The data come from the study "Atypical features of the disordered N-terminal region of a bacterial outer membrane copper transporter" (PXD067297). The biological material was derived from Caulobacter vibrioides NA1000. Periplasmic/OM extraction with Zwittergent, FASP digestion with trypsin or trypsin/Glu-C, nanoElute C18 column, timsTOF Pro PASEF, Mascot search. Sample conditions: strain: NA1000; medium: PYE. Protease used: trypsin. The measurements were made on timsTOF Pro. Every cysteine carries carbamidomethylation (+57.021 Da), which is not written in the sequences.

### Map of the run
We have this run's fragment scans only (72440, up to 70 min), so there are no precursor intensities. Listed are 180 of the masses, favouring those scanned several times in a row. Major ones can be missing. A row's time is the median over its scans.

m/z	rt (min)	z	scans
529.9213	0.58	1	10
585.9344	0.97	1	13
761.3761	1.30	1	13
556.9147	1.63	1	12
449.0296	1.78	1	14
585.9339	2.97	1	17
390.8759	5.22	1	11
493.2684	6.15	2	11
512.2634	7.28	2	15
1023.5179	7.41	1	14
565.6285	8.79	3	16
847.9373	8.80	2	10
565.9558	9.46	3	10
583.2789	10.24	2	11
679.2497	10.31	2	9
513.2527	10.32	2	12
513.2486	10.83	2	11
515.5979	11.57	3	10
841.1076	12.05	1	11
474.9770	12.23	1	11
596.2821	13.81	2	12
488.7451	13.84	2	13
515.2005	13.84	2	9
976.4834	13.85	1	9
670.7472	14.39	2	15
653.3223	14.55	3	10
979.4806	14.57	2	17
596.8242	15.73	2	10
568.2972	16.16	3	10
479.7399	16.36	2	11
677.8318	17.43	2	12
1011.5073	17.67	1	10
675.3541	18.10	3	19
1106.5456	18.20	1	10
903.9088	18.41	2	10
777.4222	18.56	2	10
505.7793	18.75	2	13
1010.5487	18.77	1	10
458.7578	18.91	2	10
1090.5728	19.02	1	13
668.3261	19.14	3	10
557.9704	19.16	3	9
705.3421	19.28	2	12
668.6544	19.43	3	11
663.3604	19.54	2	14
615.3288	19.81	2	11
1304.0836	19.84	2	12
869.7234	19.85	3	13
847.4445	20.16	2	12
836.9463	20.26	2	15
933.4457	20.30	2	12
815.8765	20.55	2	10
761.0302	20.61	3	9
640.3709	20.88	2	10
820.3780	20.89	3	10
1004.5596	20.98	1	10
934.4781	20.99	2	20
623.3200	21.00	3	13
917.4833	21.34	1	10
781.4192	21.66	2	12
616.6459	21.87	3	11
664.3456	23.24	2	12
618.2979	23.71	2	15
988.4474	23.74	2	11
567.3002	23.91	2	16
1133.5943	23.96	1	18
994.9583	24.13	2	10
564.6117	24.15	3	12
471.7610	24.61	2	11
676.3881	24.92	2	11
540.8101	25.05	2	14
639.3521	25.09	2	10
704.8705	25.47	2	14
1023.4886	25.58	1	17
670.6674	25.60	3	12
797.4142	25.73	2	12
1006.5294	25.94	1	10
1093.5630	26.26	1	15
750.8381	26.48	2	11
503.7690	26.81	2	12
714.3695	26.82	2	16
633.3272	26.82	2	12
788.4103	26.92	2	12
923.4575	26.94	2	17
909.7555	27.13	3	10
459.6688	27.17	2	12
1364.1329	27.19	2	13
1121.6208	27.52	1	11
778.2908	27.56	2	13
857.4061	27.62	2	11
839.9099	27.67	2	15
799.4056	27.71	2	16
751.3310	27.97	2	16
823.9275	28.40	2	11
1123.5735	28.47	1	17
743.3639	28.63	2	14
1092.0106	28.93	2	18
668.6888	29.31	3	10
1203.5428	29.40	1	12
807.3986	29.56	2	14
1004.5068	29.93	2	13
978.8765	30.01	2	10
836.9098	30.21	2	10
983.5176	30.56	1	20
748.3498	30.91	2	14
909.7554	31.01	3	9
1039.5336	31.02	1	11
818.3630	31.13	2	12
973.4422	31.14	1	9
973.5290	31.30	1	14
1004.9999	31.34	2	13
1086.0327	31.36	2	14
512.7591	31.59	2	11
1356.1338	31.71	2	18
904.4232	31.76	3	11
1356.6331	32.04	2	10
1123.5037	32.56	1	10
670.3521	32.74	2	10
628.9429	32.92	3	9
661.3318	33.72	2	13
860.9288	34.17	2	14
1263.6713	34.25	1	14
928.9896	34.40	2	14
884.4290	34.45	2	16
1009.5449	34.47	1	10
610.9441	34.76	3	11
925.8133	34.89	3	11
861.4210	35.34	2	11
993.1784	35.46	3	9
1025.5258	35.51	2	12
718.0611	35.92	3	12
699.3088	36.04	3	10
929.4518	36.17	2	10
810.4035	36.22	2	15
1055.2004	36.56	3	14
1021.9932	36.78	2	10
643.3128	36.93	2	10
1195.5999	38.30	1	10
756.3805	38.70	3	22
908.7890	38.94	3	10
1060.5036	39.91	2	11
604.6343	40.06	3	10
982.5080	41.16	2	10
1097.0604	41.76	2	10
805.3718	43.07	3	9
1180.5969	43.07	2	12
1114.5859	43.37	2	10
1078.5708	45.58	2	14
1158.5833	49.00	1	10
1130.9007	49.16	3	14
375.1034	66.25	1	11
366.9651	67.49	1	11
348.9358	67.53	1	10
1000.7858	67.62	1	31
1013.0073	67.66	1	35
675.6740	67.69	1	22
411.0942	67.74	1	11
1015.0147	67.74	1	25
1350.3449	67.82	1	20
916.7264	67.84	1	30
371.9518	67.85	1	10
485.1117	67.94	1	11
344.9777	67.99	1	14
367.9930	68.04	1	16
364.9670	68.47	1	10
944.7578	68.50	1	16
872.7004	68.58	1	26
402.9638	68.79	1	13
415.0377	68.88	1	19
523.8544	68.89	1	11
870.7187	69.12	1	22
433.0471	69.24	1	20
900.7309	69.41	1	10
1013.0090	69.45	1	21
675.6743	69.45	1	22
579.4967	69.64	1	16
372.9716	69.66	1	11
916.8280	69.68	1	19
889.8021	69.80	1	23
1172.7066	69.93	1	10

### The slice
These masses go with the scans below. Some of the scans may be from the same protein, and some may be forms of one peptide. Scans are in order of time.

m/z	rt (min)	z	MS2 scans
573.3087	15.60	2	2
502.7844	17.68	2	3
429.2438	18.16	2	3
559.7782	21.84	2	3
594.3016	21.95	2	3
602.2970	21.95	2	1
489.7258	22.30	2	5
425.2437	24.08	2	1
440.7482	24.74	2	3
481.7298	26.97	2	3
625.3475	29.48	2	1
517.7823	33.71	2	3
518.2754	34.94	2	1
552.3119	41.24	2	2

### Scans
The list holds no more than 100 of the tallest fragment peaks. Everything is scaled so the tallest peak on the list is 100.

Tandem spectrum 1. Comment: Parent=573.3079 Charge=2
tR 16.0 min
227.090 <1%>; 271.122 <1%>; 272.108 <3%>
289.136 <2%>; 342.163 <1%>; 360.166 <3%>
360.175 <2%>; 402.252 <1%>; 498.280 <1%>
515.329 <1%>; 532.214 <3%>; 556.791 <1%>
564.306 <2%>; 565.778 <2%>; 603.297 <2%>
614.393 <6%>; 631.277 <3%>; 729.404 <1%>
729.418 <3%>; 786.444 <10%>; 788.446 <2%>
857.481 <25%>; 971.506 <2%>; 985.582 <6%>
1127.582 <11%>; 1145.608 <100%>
Match: CKAGDVIQVR
ID confidence: almost certain, 99%
From: Small ribosomal subunit protein uS4 (rpsD, B8H053)
Peaks accounted for: parent+ at 1145.608; y8+ at 857.481; y7+ at 786.444; y5+ at 614.393; y9+ at 985.582; b6+ at 631.277; b5+ at 532.214; y6+ at 729.418; b2-NH3+ at 272.108; b3+ at 360.166; parent-H2O++ at 564.306; b2+ at 289.136; b9+ at 971.506; b2-H2O+ at 271.122; y4+ at 515.329; y3+ at 402.252; b3-H2O+ at 342.163

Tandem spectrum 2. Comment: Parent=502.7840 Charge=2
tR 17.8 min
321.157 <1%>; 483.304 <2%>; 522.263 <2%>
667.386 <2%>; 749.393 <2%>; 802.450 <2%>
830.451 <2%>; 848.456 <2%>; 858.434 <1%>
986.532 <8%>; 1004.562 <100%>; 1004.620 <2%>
Match: RVNIPSYR
ID confidence: highly likely, 90%
From: Small ribosomal subunit protein uS4 (rpsD, B8H053)
Peaks accounted for: parent+ at 1004.562; y7+ at 848.456; b7+ at 830.451; y4+ at 522.263; y6+ at 749.393; a7+ at 802.450; b6+ at 667.386; b4+ at 483.304; y2-NH3+ at 321.157

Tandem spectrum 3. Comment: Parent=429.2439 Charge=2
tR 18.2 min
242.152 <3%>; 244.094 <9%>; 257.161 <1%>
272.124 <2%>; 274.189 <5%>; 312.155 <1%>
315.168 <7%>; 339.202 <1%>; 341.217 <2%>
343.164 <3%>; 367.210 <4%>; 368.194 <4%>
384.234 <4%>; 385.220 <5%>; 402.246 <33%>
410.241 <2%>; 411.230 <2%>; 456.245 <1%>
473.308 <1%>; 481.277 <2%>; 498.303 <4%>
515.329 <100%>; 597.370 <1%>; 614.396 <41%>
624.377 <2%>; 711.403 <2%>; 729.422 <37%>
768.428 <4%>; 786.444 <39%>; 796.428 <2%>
Compared with scan 1, this peptide measures about 288.13 Da lighter. Recurring here: that scan's y3+, y4+, y5+, y6+ and y7+.
Match: AGDVIQVR
ID confidence: almost certain, 99%
From: Small ribosomal subunit protein uS4 (rpsD, B8H053)
Peaks accounted for: y4+ at 515.329; y5+ at 614.396; y7+ at 786.444; y6+ at 729.422; y3+ at 402.246; b3+ at 244.094; a4+ at 315.168; y3-NH3+ at 385.220; y2+ at 274.189; y7-H2O+ at 768.428; y4-NH3+ at 498.303; y3-H2O+ at 384.234; b4+ at 343.164; int(IQ) at 242.152; y6-H2O+ at 711.403; int(VIQ) at 341.217; int(GDV) at 272.124; y5-NH3+ at 597.370; y2-NH3+ at 257.161; b5+ at 456.245

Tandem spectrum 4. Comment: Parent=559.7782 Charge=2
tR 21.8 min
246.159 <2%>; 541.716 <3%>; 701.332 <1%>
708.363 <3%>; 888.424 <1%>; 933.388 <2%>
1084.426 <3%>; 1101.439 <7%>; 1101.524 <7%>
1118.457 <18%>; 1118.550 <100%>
Match: RMGENLWGR
ID confidence: about even, 45%
From: Small ribosomal subunit protein uS4 (rpsD, B8H053), if the peptide is right
Peaks accounted for: parent+ at 1118.550; b6+ at 701.332

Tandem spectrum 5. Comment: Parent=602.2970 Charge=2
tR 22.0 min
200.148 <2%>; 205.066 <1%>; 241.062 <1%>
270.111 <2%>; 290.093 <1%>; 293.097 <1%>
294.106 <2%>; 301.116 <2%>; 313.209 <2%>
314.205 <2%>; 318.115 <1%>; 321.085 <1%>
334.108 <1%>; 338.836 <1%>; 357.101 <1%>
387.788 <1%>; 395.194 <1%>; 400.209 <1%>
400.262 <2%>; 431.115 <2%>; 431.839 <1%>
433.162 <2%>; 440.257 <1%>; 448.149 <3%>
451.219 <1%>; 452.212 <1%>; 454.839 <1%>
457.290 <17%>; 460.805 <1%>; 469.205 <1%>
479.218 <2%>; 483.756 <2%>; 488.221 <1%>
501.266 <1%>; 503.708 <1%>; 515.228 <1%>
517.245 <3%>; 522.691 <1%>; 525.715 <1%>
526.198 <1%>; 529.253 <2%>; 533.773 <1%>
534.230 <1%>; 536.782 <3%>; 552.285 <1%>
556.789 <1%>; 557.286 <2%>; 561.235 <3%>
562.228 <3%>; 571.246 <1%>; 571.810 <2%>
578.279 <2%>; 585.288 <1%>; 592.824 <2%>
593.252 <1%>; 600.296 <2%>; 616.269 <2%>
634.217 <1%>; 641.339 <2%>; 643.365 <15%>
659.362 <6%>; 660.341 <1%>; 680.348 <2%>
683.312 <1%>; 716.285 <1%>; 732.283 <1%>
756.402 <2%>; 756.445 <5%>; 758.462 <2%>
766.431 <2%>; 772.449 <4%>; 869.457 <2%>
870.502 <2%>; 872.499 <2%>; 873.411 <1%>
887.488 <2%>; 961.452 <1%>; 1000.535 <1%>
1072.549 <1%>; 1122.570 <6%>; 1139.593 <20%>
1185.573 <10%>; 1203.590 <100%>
Match: M(ox)GENLWGRPK
ID confidence: almost certain, 99%
From: Small ribosomal subunit protein uS4 (rpsD, B8H053)
Peaks accounted for: parent+ at 1203.590; y4+ at 457.290; y5+ at 643.365; y6+ at 756.445; b5+ at 561.235; b4+ at 448.149; y3+ at 400.262; y7+ at 870.502; b9++ at 529.253; b3-CH4SO+ at 270.111; b4-NH3+ at 431.115; y4-NH3+ at 440.257; b6-CH4SO+ at 683.312; b2+ at 205.066; b3+ at 334.108

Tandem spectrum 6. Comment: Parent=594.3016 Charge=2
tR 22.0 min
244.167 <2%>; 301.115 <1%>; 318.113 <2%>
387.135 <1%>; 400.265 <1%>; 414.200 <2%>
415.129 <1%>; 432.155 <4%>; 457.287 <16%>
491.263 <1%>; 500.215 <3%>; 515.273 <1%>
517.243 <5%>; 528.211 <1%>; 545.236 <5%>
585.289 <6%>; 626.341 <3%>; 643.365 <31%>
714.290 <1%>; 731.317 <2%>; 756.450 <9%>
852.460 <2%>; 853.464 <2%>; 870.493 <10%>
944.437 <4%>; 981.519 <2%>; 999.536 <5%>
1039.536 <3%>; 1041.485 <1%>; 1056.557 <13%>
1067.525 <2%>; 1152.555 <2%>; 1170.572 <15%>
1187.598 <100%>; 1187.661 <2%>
Against scan 5, this peptide measures about 15.99 Da lighter. The peaks in common include that scan's y3+, y4+, y5+, y6+ and y7+. Moved by the same mass: that scan's b3+ to 318.113, b4+ to 432.155, b5+ to 545.236.
Match: MGENLWGRPK
ID confidence: almost certain, 99%
From: Small ribosomal subunit protein uS4 (rpsD, B8H053)
Peaks accounted for: parent+ at 1187.598; y5+ at 643.365; y4+ at 457.287; y9+ at 1056.557; y7+ at 870.493; y6+ at 756.450; b5+ at 545.236; y8+ at 999.536; a5+ at 517.243; b4+ at 432.155; b8+ at 944.437; y5-NH3+ at 626.341; y9-NH3+ at 1039.536; b3+ at 318.113; y7-NH3+ at 853.464; y8-H2O+ at 981.519; int(GENL) at 414.200; b6+ at 731.317; y2+ at 244.167; b4-NH3+ at 415.129; y3+ at 400.265; int(GEN) at 301.115; b9+ at 1041.485; b5-NH3+ at 528.211; y8-H2O++ at 491.263; b6-NH3+ at 714.290

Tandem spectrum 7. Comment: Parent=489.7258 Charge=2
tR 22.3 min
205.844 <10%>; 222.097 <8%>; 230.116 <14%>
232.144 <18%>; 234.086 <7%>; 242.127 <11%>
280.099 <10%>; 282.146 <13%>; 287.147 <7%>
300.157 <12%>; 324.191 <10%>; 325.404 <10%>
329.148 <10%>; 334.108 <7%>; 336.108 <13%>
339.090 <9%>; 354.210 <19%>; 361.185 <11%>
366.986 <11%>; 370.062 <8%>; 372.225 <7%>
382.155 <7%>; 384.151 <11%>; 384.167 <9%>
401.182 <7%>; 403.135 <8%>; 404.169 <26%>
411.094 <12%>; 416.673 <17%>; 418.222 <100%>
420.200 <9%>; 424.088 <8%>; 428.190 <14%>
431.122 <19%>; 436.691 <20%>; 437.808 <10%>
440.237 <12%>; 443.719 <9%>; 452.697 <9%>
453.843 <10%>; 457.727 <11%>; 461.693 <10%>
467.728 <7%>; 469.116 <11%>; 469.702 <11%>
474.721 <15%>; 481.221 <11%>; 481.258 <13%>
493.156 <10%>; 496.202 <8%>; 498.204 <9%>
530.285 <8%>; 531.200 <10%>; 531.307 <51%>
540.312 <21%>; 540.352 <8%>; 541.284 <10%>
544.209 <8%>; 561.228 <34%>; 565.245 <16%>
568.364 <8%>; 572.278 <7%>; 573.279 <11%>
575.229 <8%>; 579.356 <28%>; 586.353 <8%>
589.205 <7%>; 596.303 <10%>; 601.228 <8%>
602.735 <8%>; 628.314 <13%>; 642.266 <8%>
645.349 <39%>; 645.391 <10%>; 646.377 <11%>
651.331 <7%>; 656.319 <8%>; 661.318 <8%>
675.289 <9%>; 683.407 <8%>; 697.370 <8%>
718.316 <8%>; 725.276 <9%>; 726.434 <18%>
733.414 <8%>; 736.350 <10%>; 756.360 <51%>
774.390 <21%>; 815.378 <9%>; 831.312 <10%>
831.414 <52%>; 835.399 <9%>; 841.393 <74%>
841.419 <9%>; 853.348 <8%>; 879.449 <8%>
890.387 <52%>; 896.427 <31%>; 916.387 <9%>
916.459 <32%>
Relative to scan 5, the neutral mass is about 225.14 Da lighter. Recurring here: that scan's b3+ and b5+. Moved by the same mass: scan 5's y4+ to 232.144 (y2+ here), y5+ to 418.222 (y3+ here), y6+ to 531.307 (y4+ here), y7+ to 645.349 (y5+ here).
Match: M(ox)GENLWGR
ID confidence: almost certain, 99%
From: Small ribosomal subunit protein uS4 (rpsD, B8H053)
Peaks accounted for: y3+ at 418.222; y7+ at 831.414; y4+ at 531.307; y5+ at 645.349; b5+ at 561.228; y6+ at 774.390; b4-NH3+ at 431.122; y2+ at 232.144; y5-NH3+ at 628.314; b4-CH4SO+ at 384.151; parent-CH4SO++ at 457.727; parent-NH3++ at 481.221; b5-NH3+ at 544.209; b3+ at 334.108

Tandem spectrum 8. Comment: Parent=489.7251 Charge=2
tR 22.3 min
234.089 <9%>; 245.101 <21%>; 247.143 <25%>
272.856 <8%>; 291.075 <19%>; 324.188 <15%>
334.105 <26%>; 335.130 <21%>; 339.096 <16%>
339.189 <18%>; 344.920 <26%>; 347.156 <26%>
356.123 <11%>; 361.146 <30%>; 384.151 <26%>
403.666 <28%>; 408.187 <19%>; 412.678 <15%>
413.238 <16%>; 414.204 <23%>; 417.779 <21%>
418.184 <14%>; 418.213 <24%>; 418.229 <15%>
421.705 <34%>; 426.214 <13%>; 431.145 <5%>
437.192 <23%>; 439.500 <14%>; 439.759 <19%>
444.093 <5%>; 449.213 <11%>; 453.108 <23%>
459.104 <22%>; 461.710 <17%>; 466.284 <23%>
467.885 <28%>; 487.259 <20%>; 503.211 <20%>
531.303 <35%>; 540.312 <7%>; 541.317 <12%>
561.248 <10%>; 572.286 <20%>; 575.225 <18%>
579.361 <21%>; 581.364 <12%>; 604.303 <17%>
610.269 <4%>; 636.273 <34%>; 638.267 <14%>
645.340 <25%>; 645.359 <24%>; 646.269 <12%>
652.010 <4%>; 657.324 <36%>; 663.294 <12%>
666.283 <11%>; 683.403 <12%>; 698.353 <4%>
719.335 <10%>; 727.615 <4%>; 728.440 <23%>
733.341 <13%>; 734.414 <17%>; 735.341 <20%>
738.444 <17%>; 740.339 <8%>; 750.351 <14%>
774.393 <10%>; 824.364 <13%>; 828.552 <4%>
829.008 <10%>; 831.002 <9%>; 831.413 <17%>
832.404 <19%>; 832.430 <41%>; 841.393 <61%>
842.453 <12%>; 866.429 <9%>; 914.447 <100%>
The same precursor as scan 7 and at about the same time. Shared peaks include scan 7's b3+, y3+, y4+, y5+, y6+ and y7+.
Match: M(ox)GENLWGR
ID confidence: highly likely, 90%
From: Small ribosomal subunit protein uS4 (rpsD, B8H053)
Peaks accounted for: y4+ at 531.303; b3+ at 334.105; b4-CH4SO+ at 384.151; y5+ at 645.340; y3+ at 418.213; y7+ at 831.413; y6+ at 774.393

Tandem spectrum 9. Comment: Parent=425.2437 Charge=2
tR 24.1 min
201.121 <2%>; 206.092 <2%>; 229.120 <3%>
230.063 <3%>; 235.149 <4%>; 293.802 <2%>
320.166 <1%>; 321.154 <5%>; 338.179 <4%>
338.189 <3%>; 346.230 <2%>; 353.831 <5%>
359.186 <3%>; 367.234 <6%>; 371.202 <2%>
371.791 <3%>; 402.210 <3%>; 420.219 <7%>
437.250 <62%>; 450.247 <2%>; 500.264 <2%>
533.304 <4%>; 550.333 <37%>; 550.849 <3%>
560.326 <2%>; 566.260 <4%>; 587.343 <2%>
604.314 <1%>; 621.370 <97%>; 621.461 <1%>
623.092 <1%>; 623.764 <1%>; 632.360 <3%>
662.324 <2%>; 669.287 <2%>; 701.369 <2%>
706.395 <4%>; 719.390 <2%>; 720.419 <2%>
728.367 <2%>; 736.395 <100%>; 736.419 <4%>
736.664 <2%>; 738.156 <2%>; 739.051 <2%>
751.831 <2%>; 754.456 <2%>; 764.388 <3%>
Match: LDAIVYR
ID confidence: almost certain, 99%
From: Small ribosomal subunit protein uS4 (rpsD, B8H053)
Peaks accounted for: y6+ at 736.395; y5+ at 621.370; y3+ at 437.250; y4+ at 550.333; y3-NH3+ at 420.219; y2-NH3+ at 321.154; y2+ at 338.179; y4-NH3+ at 533.304; b2+ at 229.120; a2+ at 201.121

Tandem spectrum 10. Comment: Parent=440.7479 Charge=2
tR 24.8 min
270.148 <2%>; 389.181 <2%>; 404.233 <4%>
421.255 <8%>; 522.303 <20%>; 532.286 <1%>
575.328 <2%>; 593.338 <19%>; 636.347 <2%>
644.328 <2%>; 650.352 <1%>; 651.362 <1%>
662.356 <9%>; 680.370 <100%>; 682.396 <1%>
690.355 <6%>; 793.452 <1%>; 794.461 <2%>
Match: SLSATFVR
ID confidence: almost certain, 99%
From: Small ribosomal subunit protein uS4 (rpsD, B8H053)
Peaks accounted for: y6+ at 680.370; y4+ at 522.303; y5+ at 593.338; y6-H2O+ at 662.356; y3+ at 421.255; y5-H2O+ at 575.328; y7+ at 793.452

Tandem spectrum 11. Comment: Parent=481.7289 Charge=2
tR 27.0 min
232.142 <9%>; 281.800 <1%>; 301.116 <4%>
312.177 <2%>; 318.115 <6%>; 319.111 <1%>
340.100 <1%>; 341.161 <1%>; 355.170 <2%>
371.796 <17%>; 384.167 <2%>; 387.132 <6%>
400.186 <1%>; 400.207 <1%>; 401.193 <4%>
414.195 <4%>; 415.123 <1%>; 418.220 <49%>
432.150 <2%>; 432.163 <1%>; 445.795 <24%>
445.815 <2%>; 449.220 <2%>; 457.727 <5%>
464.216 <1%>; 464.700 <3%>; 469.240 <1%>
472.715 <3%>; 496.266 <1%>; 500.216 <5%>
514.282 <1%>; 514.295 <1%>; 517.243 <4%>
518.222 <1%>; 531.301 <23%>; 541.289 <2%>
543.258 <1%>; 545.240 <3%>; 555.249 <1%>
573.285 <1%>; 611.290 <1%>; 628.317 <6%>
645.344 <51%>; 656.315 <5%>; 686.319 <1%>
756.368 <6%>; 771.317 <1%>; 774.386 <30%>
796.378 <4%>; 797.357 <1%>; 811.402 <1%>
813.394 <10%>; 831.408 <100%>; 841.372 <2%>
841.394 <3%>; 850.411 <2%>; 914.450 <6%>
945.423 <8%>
Relative to scan 8, this peptide measures about 15.99 Da lighter. The peaks in common include that scan's y3+, y4+, y5+, y6+ and y7+. Moved by the same mass: scan 8's b3+ to 318.115.
Match: MGENLWGR
ID confidence: almost certain, 99%
From: Small ribosomal subunit protein uS4 (rpsD, B8H053)
Peaks accounted for: y7+ at 831.408; y5+ at 645.344; y3+ at 418.220; y6+ at 774.386; y4+ at 531.301; y7-H2O+ at 813.394; y2+ at 232.142; y6-H2O+ at 756.368; y5-NH3+ at 628.317; b3+ at 318.115; a5+ at 517.243; int(GEN) at 301.116; y3-NH3+ at 401.193; int(GENL) at 414.195; b5+ at 545.240; parent-H2O++ at 472.715; b4+ at 432.150; b4-NH3+ at 415.123; y3-H2O+ at 400.207; y4-NH3+ at 514.282; b7-NH3+ at 771.317; int(ENLW) at 543.258

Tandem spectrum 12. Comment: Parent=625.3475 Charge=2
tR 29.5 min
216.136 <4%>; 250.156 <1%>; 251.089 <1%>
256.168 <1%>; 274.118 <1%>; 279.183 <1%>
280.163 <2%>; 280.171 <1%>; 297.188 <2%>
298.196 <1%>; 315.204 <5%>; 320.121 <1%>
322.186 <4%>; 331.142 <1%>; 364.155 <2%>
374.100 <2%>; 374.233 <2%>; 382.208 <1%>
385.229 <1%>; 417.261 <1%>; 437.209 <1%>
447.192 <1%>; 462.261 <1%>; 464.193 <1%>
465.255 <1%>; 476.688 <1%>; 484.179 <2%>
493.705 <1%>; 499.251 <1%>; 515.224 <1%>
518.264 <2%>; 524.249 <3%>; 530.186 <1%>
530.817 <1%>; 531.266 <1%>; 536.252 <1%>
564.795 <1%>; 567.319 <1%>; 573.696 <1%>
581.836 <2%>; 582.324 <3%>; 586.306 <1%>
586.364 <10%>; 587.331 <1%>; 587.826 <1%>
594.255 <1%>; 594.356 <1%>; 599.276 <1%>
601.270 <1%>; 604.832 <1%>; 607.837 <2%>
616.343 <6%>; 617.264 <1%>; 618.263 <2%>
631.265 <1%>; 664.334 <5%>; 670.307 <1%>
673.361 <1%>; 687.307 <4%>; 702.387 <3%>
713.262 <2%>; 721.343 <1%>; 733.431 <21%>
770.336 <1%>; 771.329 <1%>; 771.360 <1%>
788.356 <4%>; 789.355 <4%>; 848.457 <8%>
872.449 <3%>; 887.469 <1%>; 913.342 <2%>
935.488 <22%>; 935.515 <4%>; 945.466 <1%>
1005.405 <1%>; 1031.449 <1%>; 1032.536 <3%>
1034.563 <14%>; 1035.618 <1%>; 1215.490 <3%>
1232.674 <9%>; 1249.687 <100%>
Match: SKVSDFGLQLR
ID confidence: almost certain, 99%
From: Small ribosomal subunit protein uS4 (rpsD, B8H053)
Peaks accounted for: parent+ at 1249.687; y8+ at 935.488; y6+ at 733.431; y9+ at 1034.563; y5+ at 586.364; y7+ at 848.457; parent-H2O++ at 616.343; b3+ at 315.204; b6+ at 664.334; b2+ at 216.136; y10++ at 581.836; b3-H2O+ at 297.188; b7+ at 721.343; int(DFG) at 320.121; b5-H2O+ at 499.251; b9-NH3+ at 945.466

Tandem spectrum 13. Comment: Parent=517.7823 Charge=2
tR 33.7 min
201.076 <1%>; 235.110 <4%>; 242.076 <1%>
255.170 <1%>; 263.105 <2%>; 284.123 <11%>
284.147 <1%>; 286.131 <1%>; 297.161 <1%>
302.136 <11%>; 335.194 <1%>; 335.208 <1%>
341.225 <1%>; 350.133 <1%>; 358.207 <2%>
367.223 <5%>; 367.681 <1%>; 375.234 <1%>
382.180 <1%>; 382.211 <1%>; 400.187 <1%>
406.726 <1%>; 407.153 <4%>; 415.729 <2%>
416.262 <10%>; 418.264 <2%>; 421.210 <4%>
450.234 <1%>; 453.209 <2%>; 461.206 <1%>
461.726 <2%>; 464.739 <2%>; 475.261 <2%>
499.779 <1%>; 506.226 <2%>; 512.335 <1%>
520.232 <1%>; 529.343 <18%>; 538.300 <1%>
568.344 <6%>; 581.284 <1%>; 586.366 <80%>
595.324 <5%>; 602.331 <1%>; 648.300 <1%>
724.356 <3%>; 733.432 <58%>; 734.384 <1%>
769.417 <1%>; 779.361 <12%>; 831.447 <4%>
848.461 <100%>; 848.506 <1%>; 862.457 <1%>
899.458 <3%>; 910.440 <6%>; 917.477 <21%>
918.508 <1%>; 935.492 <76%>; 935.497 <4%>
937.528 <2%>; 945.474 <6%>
Against scan 12, the neutral mass is about 215.13 Da lighter. Recurring here: scan 12's y5+, y6+, y7+ and y8+.
Match: VSDFGLQLR
ID confidence: almost certain, 99%
From: Small ribosomal subunit protein uS4 (rpsD, B8H053)
Peaks accounted for: y7+ at 848.461; y5+ at 586.366; y8+ at 935.492; y6+ at 733.432; y8-H2O+ at 917.477; y4+ at 529.343; b3+ at 302.136; b3-H2O+ at 284.123; y3+ at 416.262; y6++ at 367.223; int(SDFG) at 407.153; y7-NH3+ at 831.447; b5+ at 506.226; y7-H2O++ at 415.729; int(SDF) at 350.133

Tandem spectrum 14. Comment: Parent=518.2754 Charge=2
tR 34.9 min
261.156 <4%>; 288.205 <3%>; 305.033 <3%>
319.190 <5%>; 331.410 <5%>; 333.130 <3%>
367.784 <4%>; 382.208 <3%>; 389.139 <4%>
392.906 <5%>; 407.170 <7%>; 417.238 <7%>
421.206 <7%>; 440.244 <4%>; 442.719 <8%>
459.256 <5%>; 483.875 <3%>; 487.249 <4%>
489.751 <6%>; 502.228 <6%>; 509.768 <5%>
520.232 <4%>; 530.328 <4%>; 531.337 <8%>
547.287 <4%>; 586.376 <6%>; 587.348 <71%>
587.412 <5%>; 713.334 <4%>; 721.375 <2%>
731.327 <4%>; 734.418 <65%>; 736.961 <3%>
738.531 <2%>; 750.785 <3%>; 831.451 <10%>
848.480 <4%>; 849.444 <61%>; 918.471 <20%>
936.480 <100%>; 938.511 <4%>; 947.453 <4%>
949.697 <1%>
Relative to scan 13, the neutral mass is about 0.99 Da heavier. Moved by the same mass: scan 13's y3+ to 417.238, y4+ to 530.328, y5+ to 587.348, y6+ to 734.418, y7+ to 849.444.
Match: VSDFGLQ(deam)LR
ID confidence: almost certain, 99%
From: Small ribosomal subunit protein uS4 (rpsD, B8H053)
Peaks accounted for: y8+ at 936.480; y5+ at 587.348; y6+ at 734.418; y7+ at 849.444; y8-H2O+ at 918.471; y7-H2O+ at 831.451; y3+ at 417.238; parent-NH3++ at 509.768; b7-NH3+ at 731.327; y4+ at 530.328; y2+ at 288.205

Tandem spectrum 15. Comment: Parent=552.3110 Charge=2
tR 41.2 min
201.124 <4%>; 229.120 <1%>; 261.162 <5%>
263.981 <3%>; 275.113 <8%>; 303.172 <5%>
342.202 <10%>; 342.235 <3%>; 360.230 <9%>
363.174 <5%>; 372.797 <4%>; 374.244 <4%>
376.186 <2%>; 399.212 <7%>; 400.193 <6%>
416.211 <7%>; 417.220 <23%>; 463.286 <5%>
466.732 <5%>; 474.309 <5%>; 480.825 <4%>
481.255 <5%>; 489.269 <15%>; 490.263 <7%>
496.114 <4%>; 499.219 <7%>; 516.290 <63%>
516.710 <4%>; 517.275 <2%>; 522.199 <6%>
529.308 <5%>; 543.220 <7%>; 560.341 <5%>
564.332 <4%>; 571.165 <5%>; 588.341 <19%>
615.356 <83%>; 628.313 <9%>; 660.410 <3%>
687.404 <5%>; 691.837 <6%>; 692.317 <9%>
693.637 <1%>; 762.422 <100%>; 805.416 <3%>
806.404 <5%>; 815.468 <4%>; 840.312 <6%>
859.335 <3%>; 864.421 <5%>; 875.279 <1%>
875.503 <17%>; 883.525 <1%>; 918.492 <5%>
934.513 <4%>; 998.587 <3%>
Match: DLLFVVQGGR
ID confidence: almost certain, 99%
From: Uncharacterized protein CC_3663 (CC_3663, Q9A2A3)
Peaks accounted for: y7+ at 762.422; y6+ at 615.356; y5+ at 516.290; y4+ at 417.220; b5+ at 588.341; y8+ at 875.503; b4+ at 489.269; b3+ at 342.202; int(LFV) at 360.230; y4-H2O+ at 399.212; y4-NH3+ at 400.193; int(LF) at 261.162; a5+ at 560.341; b6+ at 687.404; int(LLF) at 374.244; b7+ at 815.468; a2+ at 201.124; b2+ at 229.120

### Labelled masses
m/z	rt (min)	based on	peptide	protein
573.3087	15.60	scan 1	CKAGDVIQVR	rpsD
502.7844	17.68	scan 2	RVNIPSYR	rpsD
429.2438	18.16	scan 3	AGDVIQVR	rpsD
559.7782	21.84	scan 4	RMGENLWGR (only a guess)	rpsD, if the peptide is right
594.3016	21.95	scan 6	MGENLWGRPK	rpsD
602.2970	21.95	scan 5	M(ox)GENLWGRPK	rpsD
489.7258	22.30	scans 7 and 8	M(ox)GENLWGR	rpsD
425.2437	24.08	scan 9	LDAIVYR	rpsD
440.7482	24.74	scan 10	SLSATFVR	rpsD
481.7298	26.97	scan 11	MGENLWGR	rpsD
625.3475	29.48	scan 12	SKVSDFGLQLR	rpsD
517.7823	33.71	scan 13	VSDFGLQLR	rpsD
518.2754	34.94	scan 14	VSDFGLQ(deam)LR	rpsD
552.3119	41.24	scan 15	DLLFVVQGGR	CC_3663

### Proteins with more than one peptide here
- Scans 1, 2, 3, 5, 6, 7, 8, 9, 10, 11, 12, 13 and 14: 9 peptides of Small ribosomal subunit protein uS4 (rpsD, B8H053). These scans cover residues 15-24, 43-53, 96-102, 127-144 and 174-181 of its 205 residues. Scan 4 may belong here too.